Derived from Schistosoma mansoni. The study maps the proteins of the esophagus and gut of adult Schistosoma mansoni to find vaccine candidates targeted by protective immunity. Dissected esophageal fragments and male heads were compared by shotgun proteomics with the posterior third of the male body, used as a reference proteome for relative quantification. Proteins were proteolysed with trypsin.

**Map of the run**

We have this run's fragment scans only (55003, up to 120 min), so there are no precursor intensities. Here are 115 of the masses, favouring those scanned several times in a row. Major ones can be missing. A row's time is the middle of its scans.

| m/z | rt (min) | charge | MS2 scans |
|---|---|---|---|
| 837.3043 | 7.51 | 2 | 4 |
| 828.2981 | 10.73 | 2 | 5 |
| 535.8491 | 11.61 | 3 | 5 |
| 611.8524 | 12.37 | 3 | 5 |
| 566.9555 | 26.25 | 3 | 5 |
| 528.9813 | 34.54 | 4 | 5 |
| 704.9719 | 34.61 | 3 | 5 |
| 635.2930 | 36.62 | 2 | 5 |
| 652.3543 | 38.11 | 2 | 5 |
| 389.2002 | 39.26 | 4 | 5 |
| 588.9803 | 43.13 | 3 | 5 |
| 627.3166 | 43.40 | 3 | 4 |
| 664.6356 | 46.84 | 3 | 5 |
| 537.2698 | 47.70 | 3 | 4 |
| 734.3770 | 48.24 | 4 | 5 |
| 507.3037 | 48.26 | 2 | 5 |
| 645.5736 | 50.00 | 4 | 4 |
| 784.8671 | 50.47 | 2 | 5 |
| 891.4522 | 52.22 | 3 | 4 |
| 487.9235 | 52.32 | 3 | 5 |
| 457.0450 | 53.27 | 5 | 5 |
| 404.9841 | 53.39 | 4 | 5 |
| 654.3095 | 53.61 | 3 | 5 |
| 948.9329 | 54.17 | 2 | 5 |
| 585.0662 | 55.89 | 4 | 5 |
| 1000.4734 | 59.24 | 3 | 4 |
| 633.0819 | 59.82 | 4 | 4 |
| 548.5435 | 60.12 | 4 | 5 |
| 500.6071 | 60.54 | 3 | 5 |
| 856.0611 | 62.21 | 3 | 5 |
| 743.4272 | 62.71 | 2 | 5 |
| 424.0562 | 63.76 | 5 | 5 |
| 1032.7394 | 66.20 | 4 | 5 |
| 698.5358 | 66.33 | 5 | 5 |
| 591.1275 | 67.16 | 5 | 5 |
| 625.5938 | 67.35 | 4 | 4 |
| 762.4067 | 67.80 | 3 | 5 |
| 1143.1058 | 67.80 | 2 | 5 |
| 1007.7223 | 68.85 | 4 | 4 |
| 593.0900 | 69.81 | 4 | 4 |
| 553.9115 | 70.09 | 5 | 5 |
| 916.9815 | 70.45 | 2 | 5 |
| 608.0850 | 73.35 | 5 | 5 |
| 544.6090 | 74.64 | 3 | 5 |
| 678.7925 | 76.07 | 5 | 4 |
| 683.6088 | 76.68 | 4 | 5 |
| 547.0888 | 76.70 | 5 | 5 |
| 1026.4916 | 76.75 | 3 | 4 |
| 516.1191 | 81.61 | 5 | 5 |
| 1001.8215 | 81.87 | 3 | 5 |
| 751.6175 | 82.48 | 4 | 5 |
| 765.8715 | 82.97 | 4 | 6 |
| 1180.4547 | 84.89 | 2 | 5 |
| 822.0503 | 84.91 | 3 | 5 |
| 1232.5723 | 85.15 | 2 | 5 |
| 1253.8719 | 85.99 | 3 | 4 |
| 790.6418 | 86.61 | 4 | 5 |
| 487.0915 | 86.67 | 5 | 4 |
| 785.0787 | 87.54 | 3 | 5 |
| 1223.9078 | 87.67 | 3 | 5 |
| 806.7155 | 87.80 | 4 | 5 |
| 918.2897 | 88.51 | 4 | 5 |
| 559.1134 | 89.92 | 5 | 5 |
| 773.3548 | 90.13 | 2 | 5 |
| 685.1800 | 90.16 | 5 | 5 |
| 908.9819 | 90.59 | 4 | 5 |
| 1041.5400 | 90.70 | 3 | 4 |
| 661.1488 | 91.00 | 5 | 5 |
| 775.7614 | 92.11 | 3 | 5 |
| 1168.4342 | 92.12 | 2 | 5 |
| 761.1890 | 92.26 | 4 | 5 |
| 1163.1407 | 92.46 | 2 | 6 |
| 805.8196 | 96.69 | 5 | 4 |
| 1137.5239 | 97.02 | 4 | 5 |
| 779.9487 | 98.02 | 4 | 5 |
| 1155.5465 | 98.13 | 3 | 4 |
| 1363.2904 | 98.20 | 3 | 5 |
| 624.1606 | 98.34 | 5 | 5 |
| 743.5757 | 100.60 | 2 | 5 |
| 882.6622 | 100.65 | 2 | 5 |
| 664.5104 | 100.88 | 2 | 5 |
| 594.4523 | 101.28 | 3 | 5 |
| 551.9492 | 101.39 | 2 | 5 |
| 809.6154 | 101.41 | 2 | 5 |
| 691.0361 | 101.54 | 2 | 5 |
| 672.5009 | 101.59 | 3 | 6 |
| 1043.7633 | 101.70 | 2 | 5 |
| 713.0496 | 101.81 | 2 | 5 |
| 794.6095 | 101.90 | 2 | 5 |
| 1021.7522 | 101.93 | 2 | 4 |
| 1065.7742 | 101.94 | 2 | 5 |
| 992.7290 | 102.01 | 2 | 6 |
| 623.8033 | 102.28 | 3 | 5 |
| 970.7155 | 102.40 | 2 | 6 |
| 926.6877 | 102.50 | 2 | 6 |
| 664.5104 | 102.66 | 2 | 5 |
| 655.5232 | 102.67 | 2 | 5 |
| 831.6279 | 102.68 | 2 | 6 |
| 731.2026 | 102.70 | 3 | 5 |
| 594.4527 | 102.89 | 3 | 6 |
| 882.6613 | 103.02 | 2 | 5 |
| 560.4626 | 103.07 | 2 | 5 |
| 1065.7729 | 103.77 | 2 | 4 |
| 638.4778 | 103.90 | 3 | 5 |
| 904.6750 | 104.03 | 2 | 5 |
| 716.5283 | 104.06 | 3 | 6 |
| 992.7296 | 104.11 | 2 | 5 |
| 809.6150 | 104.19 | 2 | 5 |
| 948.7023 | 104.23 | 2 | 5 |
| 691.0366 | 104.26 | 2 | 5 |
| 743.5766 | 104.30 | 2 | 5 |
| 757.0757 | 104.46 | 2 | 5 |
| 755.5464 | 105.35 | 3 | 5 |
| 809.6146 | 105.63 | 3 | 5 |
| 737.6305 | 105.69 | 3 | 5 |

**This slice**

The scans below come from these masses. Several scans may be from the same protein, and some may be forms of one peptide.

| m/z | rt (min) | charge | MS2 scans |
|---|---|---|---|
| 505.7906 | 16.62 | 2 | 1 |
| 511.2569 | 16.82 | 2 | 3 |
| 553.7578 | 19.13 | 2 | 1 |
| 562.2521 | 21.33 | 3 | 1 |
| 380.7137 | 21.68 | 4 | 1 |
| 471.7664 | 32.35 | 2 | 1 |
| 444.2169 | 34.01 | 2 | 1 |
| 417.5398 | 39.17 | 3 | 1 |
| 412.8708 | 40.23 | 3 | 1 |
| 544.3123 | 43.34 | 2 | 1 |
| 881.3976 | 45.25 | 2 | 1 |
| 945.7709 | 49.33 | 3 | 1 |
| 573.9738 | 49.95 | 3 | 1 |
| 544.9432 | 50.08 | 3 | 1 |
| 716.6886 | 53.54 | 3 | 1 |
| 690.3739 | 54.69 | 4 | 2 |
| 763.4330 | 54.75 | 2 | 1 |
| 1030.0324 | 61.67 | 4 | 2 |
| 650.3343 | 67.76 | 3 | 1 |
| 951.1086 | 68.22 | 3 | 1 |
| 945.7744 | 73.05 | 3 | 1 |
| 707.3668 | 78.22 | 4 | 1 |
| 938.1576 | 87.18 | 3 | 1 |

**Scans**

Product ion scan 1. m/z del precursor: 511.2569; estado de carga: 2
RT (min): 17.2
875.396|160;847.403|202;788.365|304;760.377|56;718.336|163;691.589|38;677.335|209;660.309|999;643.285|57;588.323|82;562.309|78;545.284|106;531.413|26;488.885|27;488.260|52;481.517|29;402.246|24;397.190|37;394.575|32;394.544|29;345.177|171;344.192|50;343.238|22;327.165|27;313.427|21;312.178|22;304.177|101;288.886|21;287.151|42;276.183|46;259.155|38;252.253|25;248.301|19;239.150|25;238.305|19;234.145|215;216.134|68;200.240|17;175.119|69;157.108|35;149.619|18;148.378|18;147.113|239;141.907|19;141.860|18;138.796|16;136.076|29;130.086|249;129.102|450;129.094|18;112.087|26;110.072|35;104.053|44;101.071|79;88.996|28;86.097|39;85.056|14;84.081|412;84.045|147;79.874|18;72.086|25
Plausible peptides:
  RFPSGDQSK	0.99
From: Kettin/titin-related protein (A0A5K4F288)
Assignments: Q-NH3 immonium (84.045); K-NH3 immonium (84.081); Q immonium (101.071); R-NH3 immonium (112.087); y1-H2O (129.102); y1-NH3 (130.086); y1 (147.113); y2-H2O (216.134); y2 (234.145); a2 (276.183); b2-NH3 (287.151); b2 (304.177); y3-H2O (344.192); y3-NH3 (345.177); b4 (488.260); b5 (545.284); b6-NH3 (643.285); b6 (660.309); y7 (718.336); a7 (760.377); b7 (788.365); y8-H2O (847.403); b8 (875.396)

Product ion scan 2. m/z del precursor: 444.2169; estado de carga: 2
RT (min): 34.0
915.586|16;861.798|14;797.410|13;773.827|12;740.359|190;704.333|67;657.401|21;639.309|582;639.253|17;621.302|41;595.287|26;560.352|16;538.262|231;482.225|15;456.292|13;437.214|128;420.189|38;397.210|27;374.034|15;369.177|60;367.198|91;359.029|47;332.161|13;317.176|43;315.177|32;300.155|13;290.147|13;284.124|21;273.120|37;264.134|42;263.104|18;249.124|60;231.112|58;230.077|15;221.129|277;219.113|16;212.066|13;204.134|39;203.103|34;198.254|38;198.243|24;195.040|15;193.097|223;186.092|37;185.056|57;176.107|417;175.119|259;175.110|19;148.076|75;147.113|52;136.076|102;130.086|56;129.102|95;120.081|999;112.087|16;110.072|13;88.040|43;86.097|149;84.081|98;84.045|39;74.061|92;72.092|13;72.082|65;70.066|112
Plausible peptides:
  FTTTFDR	0.99
From: Kettin/titin-related protein (A0A5K4F288)
Assignments: T immonium (74.061); D immonium (88.040); R-NH3 immonium (112.087); F immonium (120.081); TT-CO internal (175.110); y1 (175.119); TT internal (203.103); a2 (221.129); b2-H2O (231.112); b2 (249.124); FD internal (263.104); y2-NH3 (273.120); y2 (290.147); b3-H2O (332.161); y3-NH3 (420.189); y3 (437.214); y4 (538.262); y5-H2O (621.302); y5 (639.309); y6 (740.359)

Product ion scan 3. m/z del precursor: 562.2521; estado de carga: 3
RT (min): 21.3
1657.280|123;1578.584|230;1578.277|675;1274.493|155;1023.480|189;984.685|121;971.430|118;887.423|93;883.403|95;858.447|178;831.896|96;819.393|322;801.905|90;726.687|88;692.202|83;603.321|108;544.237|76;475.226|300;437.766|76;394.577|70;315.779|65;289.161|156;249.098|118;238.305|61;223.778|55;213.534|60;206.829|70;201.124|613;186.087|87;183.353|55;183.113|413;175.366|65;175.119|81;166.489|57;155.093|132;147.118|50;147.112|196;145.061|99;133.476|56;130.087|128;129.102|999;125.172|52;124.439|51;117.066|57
Plausible peptides:
  EVSGSSDGFSEKGENR	0.90
From: Protein phosphatase 1 regulatory subunit 14B (A0A3Q0KD16)
Assignments: y1 (175.119); a2 (201.124); y2 (289.161); y4 (475.226); y5 (603.321); y7 (819.393); y9 (1023.480)

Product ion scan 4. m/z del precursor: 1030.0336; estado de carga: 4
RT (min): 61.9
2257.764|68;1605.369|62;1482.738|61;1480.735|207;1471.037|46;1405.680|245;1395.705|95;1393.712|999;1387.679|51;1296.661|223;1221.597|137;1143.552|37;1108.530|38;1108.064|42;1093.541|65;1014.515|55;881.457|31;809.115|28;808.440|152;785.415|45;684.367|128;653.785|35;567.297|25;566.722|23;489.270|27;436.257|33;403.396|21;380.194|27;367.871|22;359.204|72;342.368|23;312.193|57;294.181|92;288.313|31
Plausible peptides:
  LNASPNQRPDQPSPPIQMLQPLTISPPGQTQTPVESPR	0.90
From: Kettin/titin-related protein (A0A5K4F288)
Assignments: PLT-H2O internal (294.181); PLT internal (312.193); y3 (359.204); PPGQ internal (380.194); PPIQ internal (436.257); PPIQM internal (567.297); y6 (684.367); y7 (785.415); b8 (881.457); y9 (1014.515); b10 (1093.541); b11 (1221.597); y12 (1296.661); b13-H2O (1387.679); y13 (1393.712); b13 (1405.680); y14 (1480.735)

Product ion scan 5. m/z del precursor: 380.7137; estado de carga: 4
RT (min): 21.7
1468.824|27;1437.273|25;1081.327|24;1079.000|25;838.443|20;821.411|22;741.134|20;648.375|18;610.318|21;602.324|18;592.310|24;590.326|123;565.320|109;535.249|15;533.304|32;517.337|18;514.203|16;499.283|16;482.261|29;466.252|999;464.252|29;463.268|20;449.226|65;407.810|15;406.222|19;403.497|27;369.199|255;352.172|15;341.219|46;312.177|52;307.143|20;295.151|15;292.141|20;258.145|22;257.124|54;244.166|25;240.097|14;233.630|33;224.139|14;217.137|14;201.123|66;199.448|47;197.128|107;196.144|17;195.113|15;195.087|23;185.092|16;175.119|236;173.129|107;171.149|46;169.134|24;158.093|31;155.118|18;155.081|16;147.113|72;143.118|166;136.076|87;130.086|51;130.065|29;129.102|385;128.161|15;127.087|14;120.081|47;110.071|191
Plausible peptides:
  QLKEQQTVVPGHR	0.99
From: Putative preprotein translocase secy subunit (Sec61) (G4VHS1)
Assignments: H immonium (110.071); PG-CO internal (127.087); PG internal (155.081); y1-NH3 (158.093); VP-CO internal (169.134); TV-CO internal (173.129); y1 (175.119); GH internal (195.087); VP internal (197.128); TV internal (201.123); b2-H2O (224.139); y4++ (233.630); QQ internal (257.124); KE internal (258.145); PGH internal (292.141); y2-NH3 (295.151); y2 (312.177); y3-NH3 (352.172); y3 (369.199); y4-NH3 (449.226); y4 (466.252); b4-NH3 (482.261); b4 (499.283); y5 (565.320); b5-NH3 (610.318); b7-H2O (838.443)

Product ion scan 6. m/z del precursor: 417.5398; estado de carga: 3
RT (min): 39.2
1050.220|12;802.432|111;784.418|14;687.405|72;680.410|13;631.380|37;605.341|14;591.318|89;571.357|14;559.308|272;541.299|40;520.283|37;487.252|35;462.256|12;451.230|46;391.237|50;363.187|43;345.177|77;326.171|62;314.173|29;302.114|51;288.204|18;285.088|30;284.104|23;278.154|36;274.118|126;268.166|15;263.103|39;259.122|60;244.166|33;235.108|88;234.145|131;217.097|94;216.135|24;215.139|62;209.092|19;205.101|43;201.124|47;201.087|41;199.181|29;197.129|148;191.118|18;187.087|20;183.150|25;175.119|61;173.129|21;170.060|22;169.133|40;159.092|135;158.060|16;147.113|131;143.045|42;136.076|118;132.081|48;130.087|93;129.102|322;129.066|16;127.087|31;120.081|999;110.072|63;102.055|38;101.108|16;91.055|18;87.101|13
Plausible peptides:
  FDWDKPVESK	0.99
From: NADH dehydrogenase [ubiquinone] 1 alpha subcomplex subunit 7 (C4Q2F9)
Assignments: K immonium (101.108); E immonium (102.055); F immonium (120.081); y1-H2O (129.102); y1-NH3 (130.087); y1 (147.113); W immonium (159.092); PV-CO internal (169.133); PV internal (197.129); y2-H2O (216.135); y2 (234.145); a2 (235.108); b2 (263.103); DW-CO internal (274.118); DW internal (302.114); PVE internal (326.171); y3-H2O (345.177); y3 (363.187); y4 (462.256); y5-H2O (541.299); y5 (559.308); y6 (687.405); y7-H2O (784.418); y7 (802.432)
Probable co-eluting peptide: ELAELMK/2 at m/z 417.23, with y2 (278.154); b3 (314.173); y3 (391.237); y4 (520.283); y5 (591.318)

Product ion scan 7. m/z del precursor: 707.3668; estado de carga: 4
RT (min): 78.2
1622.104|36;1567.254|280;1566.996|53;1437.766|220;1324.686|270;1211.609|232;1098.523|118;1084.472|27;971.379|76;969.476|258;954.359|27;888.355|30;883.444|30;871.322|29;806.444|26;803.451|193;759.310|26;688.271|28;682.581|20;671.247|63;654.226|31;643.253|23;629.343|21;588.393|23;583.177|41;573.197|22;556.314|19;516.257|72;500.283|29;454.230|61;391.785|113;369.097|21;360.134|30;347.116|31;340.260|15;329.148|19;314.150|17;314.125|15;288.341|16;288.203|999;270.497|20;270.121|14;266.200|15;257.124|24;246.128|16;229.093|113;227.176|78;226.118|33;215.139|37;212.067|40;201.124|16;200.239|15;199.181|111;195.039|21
Plausible peptides:
  NNMGEAAAETILIIEPQLDFRPDLR	0.90
From: Kettin/titin-related protein (A0A5K4F288)
Assignments: IL-CO internal (199.181); b2-NH3 (212.067); TI internal (215.139); PQ internal (226.118); IL internal (227.176); b2 (229.093); y2 (288.203); GEAA internal (329.148); ILI internal (340.260); b3 (360.134); PQLD internal (454.230); y4 (500.283); DFRP internal (516.257); b7-NH3 (671.247); b7 (688.271); b8 (759.310); y6 (803.451); y13++ (806.444); b9-NH3 (871.322); b9 (888.355); b10-H2O (971.379); b11-H2O (1084.472)

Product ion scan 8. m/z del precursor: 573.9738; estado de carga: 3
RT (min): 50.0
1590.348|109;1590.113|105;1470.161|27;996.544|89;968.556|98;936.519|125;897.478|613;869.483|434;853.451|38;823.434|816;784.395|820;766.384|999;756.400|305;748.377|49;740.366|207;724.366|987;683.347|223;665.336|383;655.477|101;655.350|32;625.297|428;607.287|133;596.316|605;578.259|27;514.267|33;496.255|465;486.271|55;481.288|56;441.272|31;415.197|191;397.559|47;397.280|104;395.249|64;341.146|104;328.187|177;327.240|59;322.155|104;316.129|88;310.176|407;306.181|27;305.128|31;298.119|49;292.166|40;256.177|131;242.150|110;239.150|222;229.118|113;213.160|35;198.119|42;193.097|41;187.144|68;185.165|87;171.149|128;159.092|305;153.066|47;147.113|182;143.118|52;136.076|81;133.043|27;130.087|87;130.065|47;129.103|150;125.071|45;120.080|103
Plausible peptides:
  VRPAGDSTLVVEWYK	0.99
From: Kettin/titin-related protein (A0A5K4F288)
Assignments: b2-NH3++ (120.080); y1-H2O (129.103); y1-NH3 (130.087); Y immonium (136.076); y1 (147.113); W immonium (159.092); LV-CO internal (185.165); LV internal (213.160); VE internal (229.118); b2-NH3 (239.150); b2 (256.177); y2-H2O (292.166); EW-H2O internal (298.119); y2 (310.176); EW internal (316.129); VVE internal (328.187); PAGD internal (341.146); VEW internal (415.197); LVVE internal (441.272); b5 (481.288); y3 (496.255); VVEW internal (514.267); VEWY internal (578.259); b6 (596.316); y4-H2O (607.287); y4 (625.297); a7 (655.350); b7-H2O (665.336); b7 (683.347); y5 (724.366); a8 (756.400); b8-H2O (766.384); b8 (784.395); y6 (823.434); a9 (869.483); b9 (897.478); y7 (936.519); a10 (968.556); b10 (996.544)

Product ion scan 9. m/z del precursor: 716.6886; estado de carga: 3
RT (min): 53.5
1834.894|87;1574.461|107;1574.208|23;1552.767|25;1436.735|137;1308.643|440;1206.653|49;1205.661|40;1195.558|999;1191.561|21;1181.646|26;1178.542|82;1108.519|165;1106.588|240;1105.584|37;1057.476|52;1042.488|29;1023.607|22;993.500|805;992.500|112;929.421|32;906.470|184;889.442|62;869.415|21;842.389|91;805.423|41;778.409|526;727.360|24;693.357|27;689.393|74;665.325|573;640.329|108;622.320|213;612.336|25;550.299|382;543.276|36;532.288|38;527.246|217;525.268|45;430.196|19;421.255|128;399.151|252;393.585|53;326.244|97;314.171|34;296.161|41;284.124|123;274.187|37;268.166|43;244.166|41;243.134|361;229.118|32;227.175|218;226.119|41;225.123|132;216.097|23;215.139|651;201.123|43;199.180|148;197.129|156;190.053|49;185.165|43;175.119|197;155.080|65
Plausible peptides:
  ELAPGEDKISDSQLDEFVR	0.99
From: Choline dehydrogenase (A0A5K4F0H9)
Assignments: PG internal (155.080); y1 (175.119); IS internal (201.123); a2 (215.139); SQ internal (216.097); b2-H2O (225.123); APG internal (226.119); LD internal (229.118); b2 (243.134); y2 (274.187); PGE internal (284.124); b3-H2O (296.161); b3 (314.171); PGED internal (399.151); y3 (421.255); GEDK internal (430.196); PGEDK internal (527.246); y4-H2O (532.288); y4 (550.299); PGEDKI internal (640.329); y5 (665.325); y6 (778.409); y15++ (869.415); y7-NH3 (889.442); y7 (906.470); b17-NH3++ (929.421); y8 (993.500); y9 (1108.519); y10-NH3 (1178.542); y10 (1195.558); y11 (1308.643); y12 (1436.735); y16 (1834.894)
Probable co-eluting peptide: LLVISTDVSTINR/2 at m/z 715.91, with b2 (227.175); b3 (326.244); y6 (689.393); y9 (992.500); y10 (1105.584)

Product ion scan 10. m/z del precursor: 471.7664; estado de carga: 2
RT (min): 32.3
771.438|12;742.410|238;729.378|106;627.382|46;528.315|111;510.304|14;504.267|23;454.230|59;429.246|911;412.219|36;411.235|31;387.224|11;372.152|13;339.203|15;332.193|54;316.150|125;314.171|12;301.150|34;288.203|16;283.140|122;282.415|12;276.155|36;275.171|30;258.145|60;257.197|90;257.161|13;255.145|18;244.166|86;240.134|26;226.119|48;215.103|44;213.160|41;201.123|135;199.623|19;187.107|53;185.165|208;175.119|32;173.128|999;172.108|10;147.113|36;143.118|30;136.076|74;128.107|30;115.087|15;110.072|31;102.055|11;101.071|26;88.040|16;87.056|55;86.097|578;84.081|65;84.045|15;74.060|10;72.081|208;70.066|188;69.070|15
Plausible peptides:
  SIDVVPGQK	0.99
From: NADH dehydrogenase [ubiquinone] 1 alpha subcomplex subunit 7 (C4Q2F9)
Assignments: P immonium (70.066); V immonium (72.081); Q-NH3 immonium (84.045); K-NH3 immonium (84.081); L/I immonium (86.097); D immonium (88.040); Q immonium (101.071); y1 (147.113); a2 (173.128); DV-CO internal (187.107); b2 (201.123); DV internal (215.103); y2-H2O (257.161); y2-NH3 (258.145); y2 (275.171); PGQ internal (283.140); DVV internal (314.171); b3 (316.150); y3 (332.193); y4-H2O (411.235); y4-NH3 (412.219); y4 (429.246); y5 (528.315); y6 (627.382); y7 (742.410)

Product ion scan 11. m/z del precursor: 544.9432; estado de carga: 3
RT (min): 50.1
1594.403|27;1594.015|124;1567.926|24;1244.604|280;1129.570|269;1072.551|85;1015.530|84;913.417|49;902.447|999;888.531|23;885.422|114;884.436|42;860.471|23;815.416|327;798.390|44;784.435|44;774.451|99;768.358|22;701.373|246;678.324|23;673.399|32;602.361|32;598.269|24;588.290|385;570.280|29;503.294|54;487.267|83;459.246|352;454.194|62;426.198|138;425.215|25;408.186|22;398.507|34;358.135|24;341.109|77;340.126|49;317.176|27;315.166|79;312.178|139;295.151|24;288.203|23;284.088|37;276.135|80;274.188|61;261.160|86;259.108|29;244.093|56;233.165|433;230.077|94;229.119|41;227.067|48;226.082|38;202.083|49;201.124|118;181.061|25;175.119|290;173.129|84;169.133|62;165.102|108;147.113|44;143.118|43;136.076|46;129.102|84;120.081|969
Plausible peptides:
  IFQDGGISNLEFHR	0.99
From: Kettin/titin-related protein (A0A5K4F288)
Assignments: F immonium (120.081); IS-CO internal (173.129); y1 (175.119); IS internal (201.124); SN internal (202.083); DGG internal (230.077); a2 (233.165); QD internal (244.093); b2 (261.160); FQ internal (276.135); y2-NH3 (295.151); y2 (312.178); ISN internal (315.166); QDGG internal (358.135); y3 (459.246); y4-H2O (570.280); y4 (588.290); y12-NH3++ (678.324); y5 (701.373); y6-NH3 (798.390); y6 (815.416); y7-H2O (884.436); y7-NH3 (885.422); y7 (902.447); y8 (1015.530); y9 (1072.551); y10 (1129.570); y11 (1244.604)

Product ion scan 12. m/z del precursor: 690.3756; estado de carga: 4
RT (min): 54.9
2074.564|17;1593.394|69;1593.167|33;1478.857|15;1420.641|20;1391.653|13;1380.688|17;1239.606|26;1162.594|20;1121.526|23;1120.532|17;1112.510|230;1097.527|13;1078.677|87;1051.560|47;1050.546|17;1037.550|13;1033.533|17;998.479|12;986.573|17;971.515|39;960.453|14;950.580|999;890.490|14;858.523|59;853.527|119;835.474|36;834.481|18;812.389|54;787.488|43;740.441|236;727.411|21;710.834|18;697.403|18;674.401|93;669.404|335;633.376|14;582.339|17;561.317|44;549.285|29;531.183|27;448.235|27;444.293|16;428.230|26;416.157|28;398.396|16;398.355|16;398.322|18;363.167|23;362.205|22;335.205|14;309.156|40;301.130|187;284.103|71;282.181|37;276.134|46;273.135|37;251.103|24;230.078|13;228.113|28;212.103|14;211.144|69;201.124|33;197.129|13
Plausible peptides:
  YHDDIRPTNPPNFLKPLAPQVGLR	0.99
From: Kettin/titin-related protein (A0A5K4F288)
Assignments: PL internal (211.144); NP internal (212.103); a2 (273.135); PLA internal (282.181); b2 (301.130); NPP internal (309.156); y6++ (335.205); b3 (416.157); y4 (444.293); b4 (531.183); y6 (669.404); PPNFLK internal (697.403); b12++ (710.834); y7 (740.441); y8 (853.527); y9 (950.580); b8 (998.479); y10 (1078.677); b9 (1112.510)

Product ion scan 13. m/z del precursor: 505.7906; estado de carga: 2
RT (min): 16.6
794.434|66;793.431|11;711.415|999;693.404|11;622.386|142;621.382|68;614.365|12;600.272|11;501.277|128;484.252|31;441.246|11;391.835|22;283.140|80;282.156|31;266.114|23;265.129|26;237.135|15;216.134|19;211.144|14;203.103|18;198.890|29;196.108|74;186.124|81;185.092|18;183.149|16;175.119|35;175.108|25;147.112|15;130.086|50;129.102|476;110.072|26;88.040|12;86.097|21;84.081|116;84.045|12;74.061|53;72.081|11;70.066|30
Plausible peptides:
  NGKPLPAASR	0.90
From: Kettin/titin-related protein (A0A5K4F288)
Assignments: P immonium (70.066); K-NH3 immonium (84.081); L/I immonium (86.097); y1 (175.119); PL-CO internal (183.149); GK internal (186.124); PL internal (211.144); b3-H2O (282.156); b3-NH3 (283.140); y5-NH3 (484.252); y5 (501.277); y6 (614.365); y7-H2O (693.404); y7 (711.415)

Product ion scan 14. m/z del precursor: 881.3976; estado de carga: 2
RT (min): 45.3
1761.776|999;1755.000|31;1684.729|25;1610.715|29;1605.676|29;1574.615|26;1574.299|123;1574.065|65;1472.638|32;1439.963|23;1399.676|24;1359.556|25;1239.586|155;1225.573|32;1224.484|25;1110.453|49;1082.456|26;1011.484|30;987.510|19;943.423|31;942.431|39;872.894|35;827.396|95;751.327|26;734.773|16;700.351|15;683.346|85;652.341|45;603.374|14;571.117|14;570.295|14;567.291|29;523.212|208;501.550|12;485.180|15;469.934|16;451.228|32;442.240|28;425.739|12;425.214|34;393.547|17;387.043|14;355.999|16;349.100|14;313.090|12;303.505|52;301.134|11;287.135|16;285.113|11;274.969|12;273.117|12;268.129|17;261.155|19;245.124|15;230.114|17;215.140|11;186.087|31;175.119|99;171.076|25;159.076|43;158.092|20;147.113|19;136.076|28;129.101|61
Plausible peptides:
  SAAGVDVEETENLYSR plus a sodium ion in place of a proton (+21.982 Da), site not determined	0.90
From: Kettin/titin-related protein (A0A5K4F288)
Assignments: Y immonium (136.076); y1-NH3 (158.092); b2 (159.076); y1 (175.119); b3 (230.114); y2-NH3 (245.124); b4 (287.135); y3 (425.214); b6 (523.212); y5 (652.341); b8 (751.327); prec-NH3++ (872.894); y8 (1011.484); a11 (1082.456); b11 (1110.453); y10 (1239.586); y11-NH3 (1359.556)

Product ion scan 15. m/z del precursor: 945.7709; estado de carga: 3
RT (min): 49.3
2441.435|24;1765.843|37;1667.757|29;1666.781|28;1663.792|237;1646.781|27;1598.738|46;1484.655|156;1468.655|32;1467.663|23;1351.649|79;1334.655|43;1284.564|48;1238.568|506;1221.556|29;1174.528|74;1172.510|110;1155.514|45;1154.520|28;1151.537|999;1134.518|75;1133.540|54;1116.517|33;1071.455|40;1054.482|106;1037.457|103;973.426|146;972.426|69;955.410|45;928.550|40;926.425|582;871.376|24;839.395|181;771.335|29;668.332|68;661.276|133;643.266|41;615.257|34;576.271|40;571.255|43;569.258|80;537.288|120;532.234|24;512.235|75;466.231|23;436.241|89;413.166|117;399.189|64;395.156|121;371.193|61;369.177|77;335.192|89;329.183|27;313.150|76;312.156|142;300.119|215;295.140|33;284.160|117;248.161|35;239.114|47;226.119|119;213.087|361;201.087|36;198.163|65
Plausible peptides:
  [Acetyl]-ASPDVGMAYHTPSQISPQSGNMTTSTK	0.99
From: Kettin/titin-related protein (A0A5K4F288)
Assignments: b2 (201.087); PD internal (213.087); PQ internal (226.119); HT internal (239.114); y2 (248.161); PSQ-H2O internal (295.140); SPD internal (300.119); PDV internal (312.156); PSQ internal (313.150); SQI internal (329.183); y3 (335.192); PDVG internal (369.177); b4-H2O (395.156); SPDV internal (399.189); b4 (413.166); y4 (436.241); b5 (512.235); y5 (537.288); b6 (569.258); PDVGMA internal (571.255); y11++ (576.271); PQSGNM internal (615.257); y6 (668.332); b8 (771.335); y8 (839.395); y9 (926.425); y10-NH3 (1037.457); y10 (1054.482); b10 (1071.455); y11-H2O (1133.540); y11-NH3 (1134.518); y11 (1151.537); b11 (1172.510); y12-NH3 (1221.556); y12 (1238.568); y13 (1351.649); b14 (1484.655); y16-NH3 (1646.781); y16 (1663.792); b16-NH3 (1667.757)

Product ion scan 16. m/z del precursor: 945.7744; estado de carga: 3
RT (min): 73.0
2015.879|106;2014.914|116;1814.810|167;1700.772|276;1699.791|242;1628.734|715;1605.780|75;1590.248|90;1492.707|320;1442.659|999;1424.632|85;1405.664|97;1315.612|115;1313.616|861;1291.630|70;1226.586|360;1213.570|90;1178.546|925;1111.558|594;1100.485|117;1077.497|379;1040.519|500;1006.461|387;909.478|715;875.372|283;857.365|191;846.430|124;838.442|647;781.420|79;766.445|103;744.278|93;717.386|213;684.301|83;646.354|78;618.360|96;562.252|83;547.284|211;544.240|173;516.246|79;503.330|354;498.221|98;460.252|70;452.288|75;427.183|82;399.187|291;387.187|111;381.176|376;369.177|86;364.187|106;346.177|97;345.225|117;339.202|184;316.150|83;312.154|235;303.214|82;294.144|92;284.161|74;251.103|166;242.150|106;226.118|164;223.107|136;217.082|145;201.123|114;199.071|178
Plausible peptides:
  ESISYLQSLDAWESDAMAGYDTVKR	0.99
From: Kettin/titin-related protein (A0A5K4F288)
Assignments: b2-H2O (199.071); SI internal (201.123); b2 (217.082); SY-CO internal (223.107); LQ internal (242.150); SY internal (251.103); y2 (303.214); b3-H2O (312.154); SLD internal (316.150); ISY-H2O internal (346.177); ISY internal (364.187); SLDA internal (387.187); b4-H2O (399.187); y4 (503.330); b5-H2O (562.252); y5 (618.360); y6 (781.420); y7 (838.442); y8 (909.478); y9 (1040.519); y10 (1111.558); y11 (1226.586); y12 (1313.616); y13 (1442.659); y14 (1628.734); y16 (1814.810); y18 (2014.914)

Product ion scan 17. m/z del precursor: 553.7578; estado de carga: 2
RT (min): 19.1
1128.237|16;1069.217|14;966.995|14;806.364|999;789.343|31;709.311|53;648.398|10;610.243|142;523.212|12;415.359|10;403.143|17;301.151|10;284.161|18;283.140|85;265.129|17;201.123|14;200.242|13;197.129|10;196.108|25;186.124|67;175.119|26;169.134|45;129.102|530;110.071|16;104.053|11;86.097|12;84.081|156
Plausible peptides:
  DGKPVSMGC[Carbamidomethyl]R	0.99
From: Kettin/titin-related protein (A0A5K4F288)
Assignments: K-NH3 immonium (84.081); M immonium (104.053); PV-CO internal (169.134); y1 (175.119); GK internal (186.124); PV internal (197.129); b3-H2O (283.140); PVS internal (284.161); b3 (301.151); y4 (523.212); y5 (610.243); y6 (709.311); y7-NH3 (789.343); y7 (806.364)

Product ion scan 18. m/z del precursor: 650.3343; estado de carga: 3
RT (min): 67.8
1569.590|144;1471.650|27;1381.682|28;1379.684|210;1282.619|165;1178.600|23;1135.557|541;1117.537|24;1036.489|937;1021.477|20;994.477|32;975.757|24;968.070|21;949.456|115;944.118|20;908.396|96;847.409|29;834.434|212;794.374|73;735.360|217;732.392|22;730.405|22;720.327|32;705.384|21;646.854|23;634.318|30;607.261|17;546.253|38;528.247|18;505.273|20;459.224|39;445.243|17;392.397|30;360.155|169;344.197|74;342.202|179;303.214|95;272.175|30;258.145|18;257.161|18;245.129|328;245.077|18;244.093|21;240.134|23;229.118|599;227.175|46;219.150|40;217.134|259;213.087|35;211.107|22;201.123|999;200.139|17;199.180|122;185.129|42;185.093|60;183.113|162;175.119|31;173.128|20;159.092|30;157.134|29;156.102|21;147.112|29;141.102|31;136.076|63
Plausible peptides:
  DLLLDPFVSDVTESDRK	0.99
From: LOK-like protein kinase (A0A5K4FBA9)
Assignments: y1 (147.112); DP-CO internal (185.093); LL-CO internal (199.180); a2 (201.123); b2-H2O (211.107); DP internal (213.087); PF-CO internal (217.134); LL internal (227.175); b2 (229.118); PF internal (245.129); y2 (303.214); b3 (342.202); PFV internal (344.197); DPF internal (360.155); DPFV internal (459.224); y4 (505.273); PFVSD internal (546.253); y5 (634.318); y6 (735.360); y7 (834.434); y8 (949.456); y9 (1036.489); y10-H2O (1117.537); y10 (1135.557); y11 (1282.619); y12 (1379.684)

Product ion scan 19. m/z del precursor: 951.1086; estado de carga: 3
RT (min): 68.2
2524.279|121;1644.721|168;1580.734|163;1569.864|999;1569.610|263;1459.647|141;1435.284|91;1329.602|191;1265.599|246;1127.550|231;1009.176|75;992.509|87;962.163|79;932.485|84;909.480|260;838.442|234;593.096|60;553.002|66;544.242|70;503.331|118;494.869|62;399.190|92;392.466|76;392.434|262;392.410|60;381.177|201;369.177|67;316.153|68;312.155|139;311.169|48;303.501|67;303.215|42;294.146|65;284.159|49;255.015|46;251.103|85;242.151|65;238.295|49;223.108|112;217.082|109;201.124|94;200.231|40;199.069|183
Compared with scan 16, this peptide measures about 16.00 Da heavier. Shared peaks include that scan's b2, y2, y4, y7 and y8. Shifted by that mass: scan 16's y10 to 1127.550, y12 to 1329.602, y14 to 1644.721.
Plausible peptides:
  ESISYLQSLDAWESDAM[Oxidation]AGYDTVKR	0.90
From: Kettin/titin-related protein (A0A5K4F288)
Assignments: b2-H2O (199.069); b2 (217.082); y2 (303.215); b3-H2O (312.155); SLD internal (316.153); b4-H2O (399.190); y4 (503.331); y7 (838.442); y8 (909.480); y10 (1127.550); y12 (1329.602); y14-CH4SO (1580.734); y14 (1644.721)

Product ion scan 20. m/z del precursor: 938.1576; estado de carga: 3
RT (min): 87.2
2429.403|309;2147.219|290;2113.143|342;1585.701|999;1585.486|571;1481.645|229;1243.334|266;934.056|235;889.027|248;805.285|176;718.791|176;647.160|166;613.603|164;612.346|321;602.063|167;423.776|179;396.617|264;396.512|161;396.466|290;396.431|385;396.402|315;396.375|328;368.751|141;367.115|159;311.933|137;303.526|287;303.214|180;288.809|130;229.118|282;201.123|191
Plausible peptides: unknown

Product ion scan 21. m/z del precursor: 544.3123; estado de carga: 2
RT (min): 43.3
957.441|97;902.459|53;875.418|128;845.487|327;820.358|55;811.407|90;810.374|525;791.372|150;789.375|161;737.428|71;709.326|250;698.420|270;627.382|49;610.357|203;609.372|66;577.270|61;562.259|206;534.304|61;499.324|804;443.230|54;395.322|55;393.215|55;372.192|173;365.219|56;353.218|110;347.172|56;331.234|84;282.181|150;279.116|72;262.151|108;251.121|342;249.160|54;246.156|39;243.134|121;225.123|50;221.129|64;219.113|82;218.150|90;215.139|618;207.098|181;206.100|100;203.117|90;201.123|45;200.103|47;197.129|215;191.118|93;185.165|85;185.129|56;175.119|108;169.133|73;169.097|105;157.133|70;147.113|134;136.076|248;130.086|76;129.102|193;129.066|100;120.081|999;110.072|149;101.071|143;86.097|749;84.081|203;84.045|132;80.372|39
Plausible peptides:
  EIFAQPALAK	0.99
From: Choline dehydrogenase (A0A5K4F0H9)
Assignments: E-H2O immonium (84.045); K-NH3 immonium (84.081); L/I immonium (86.097); Q immonium (101.071); F immonium (120.081); y1-H2O (129.102); y1-NH3 (130.086); y1 (147.113); AL-CO internal (157.133); PA internal (169.097); AL internal (185.129); FA-CO internal (191.118); AQ internal (200.103); y2-NH3 (201.123); a2 (215.139); y2 (218.150); FA internal (219.113); b2-H2O (225.123); b2 (243.134); PAL internal (282.181); y3 (331.234); FAQ internal (347.172); PALA internal (353.218); b3-H2O (372.192); b4-H2O (443.230); y5 (499.324); y6-NH3 (610.357); y6 (627.382); y7 (698.420); y8 (845.487)
Probable co-eluting peptide: MFTFGNESR/2 at m/z 544.75, with y1 (175.119); y2 (262.151); b2 (279.116); y5 (562.259); y6 (709.326); y7 (810.374); y8 (957.441)

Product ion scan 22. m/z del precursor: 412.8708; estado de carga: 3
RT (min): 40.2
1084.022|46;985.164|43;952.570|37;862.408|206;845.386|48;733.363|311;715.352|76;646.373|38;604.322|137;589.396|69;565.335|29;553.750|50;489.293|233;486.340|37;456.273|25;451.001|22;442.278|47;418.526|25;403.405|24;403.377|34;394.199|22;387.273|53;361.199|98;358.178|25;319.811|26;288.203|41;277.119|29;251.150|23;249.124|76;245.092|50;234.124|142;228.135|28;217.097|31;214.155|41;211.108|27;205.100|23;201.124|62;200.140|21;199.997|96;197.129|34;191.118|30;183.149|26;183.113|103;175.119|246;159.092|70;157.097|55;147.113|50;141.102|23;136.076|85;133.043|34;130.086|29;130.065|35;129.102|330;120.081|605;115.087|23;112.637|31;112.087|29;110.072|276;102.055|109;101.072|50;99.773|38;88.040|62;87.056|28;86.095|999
Plausible peptides:
  LNFEEDKWR	0.99
From: LOK-like protein kinase (A0A5K4FBA9)
Assignments: L/I immonium (86.095); N immonium (87.056); D immonium (88.040); E immonium (102.055); R-NH3 immonium (112.087); F immonium (120.081); W immonium (159.092); y1 (175.119); a2 (200.140); b2-NH3 (211.108); b2 (228.135); FE-CO internal (249.124); FE internal (277.119); b3-NH3 (358.178); y2 (361.199); y3 (489.293); y8-NH3++ (553.750); y4 (604.322); y5-H2O (715.352); y5 (733.363); y6-NH3 (845.386); y6 (862.408)

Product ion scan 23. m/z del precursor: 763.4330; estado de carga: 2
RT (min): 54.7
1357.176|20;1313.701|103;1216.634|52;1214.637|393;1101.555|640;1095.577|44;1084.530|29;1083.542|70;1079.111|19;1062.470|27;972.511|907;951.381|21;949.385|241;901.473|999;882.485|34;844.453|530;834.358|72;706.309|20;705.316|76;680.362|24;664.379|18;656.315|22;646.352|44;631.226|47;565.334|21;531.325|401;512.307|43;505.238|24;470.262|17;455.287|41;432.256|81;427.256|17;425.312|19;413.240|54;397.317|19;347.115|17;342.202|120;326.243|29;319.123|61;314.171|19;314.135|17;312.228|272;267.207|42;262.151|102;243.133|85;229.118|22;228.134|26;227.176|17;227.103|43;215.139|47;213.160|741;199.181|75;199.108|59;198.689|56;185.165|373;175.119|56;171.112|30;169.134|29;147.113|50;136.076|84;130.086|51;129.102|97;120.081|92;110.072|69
Plausible peptides:
  VLVLEAGPTDVGISR	0.99
From: Choline dehydrogenase (A0A5K4F0H9)
Assignments: GI internal (171.112); y1 (175.119); a2 (185.165); PT internal (199.108); b2 (213.160); LE-CO internal (215.139); LE internal (243.133); y2 (262.151); b3 (312.228); PTD internal (314.135); LEA internal (314.171); LVL internal (326.243); VLE internal (342.202); a4 (397.317); VLEA internal (413.240); b4 (425.312); y4 (432.256); LVLE internal (455.287); y5 (531.325); y6 (646.352); y8 (844.453); y9 (901.473); y10 (972.511); y11-H2O (1083.542); y11-NH3 (1084.530); y11 (1101.555); y12 (1214.637); y13 (1313.701)

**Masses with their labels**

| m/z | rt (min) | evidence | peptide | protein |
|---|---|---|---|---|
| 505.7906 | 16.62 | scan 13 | NGKPLPAASR | Kettin/titin-related protein (A0A5K4F288) |
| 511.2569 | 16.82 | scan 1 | RFPSGDQSK | Kettin/titin-related protein (A0A5K4F288) |
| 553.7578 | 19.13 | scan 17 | DGKPVSMGC[Carbamidomethyl]R | Kettin/titin-related protein (A0A5K4F288) |
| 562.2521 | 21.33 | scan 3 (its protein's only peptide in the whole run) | EVSGSSDGFSEKGENR | Protein phosphatase 1 regulatory subunit 14B (A0A3Q0KD16) (rests on one peptide) |
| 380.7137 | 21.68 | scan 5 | QLKEQQTVVPGHR | Putative preprotein translocase secy subunit (Sec61) (G4VHS1) |
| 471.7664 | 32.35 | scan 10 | SIDVVPGQK | NADH dehydrogenase [ubiquinone] 1 alpha subcomplex subunit 7 (C4Q2F9) |
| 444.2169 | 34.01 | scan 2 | FTTTFDR | Kettin/titin-related protein (A0A5K4F288) |
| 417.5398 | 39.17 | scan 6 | FDWDKPVESK | NADH dehydrogenase [ubiquinone] 1 alpha subcomplex subunit 7 (C4Q2F9) |
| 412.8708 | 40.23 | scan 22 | LNFEEDKWR | LOK-like protein kinase (A0A5K4FBA9) |
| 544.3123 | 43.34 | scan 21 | EIFAQPALAK | Choline dehydrogenase (A0A5K4F0H9) |
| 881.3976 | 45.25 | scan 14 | SAAGVDVEETENLYSR plus a sodium ion in place of a proton (+21.982 Da), site not determined | Kettin/titin-related protein (A0A5K4F288) |
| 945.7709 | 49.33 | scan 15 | [Acetyl]-ASPDVGMAYHTPSQISPQSGNMTTSTK | Kettin/titin-related protein (A0A5K4F288) |
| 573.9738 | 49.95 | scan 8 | VRPAGDSTLVVEWYK | Kettin/titin-related protein (A0A5K4F288) |
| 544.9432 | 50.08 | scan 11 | IFQDGGISNLEFHR | Kettin/titin-related protein (A0A5K4F288) |
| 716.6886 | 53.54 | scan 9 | ELAPGEDKISDSQLDEFVR | Choline dehydrogenase (A0A5K4F0H9) |
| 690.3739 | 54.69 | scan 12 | YHDDIRPTNPPNFLKPLAPQVGLR | Kettin/titin-related protein (A0A5K4F288) |
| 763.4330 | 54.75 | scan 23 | VLVLEAGPTDVGISR | Choline dehydrogenase (A0A5K4F0H9) |
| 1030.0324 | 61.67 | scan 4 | LNASPNQRPDQPSPPIQMLQPLTISPPGQTQTPVESPR | Kettin/titin-related protein (A0A5K4F288) |
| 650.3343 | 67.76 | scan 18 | DLLLDPFVSDVTESDRK | LOK-like protein kinase (A0A5K4FBA9) |
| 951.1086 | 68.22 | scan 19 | ESISYLQSLDAWESDAM[Oxidation]AGYDTVKR | Kettin/titin-related protein (A0A5K4F288) |
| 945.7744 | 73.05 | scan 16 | ESISYLQSLDAWESDAMAGYDTVKR | Kettin/titin-related protein (A0A5K4F288) |
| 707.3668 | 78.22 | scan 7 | NNMGEAAAETILIIEPQLDFRPDLR | Kettin/titin-related protein (A0A5K4F288) |
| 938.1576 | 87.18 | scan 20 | no label | - |

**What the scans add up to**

- Scans 1, 2, 4, 7, 8, 11, 12, 13, 14, 15, 16, 17 and 19: 12 peptides of Kettin/titin-related protein (A0A5K4F288). These scans cover residues 2-28, 383-391, 439-470, 547-570, 596-605, 665-689, 749-762, 777-801, 851-866 and 957-994 of its 1064 residues.
- Scans 6 and 10: 2 peptides of NADH dehydrogenase [ubiquinone] 1 alpha subcomplex subunit 7 (C4Q2F9). These scans cover residues 96-114 of its 114 residues.
- Scans 9, 21 and 23: 3 peptides of Choline dehydrogenase (A0A5K4F0H9). These scans cover residues 88-102, 491-500 and 506-524 of its 652 residues.
- Scans 18 and 22: 2 peptides of LOK-like protein kinase (A0A5K4FBA9). These scans cover residues 285-301 and 796-804 of its 1056 residues.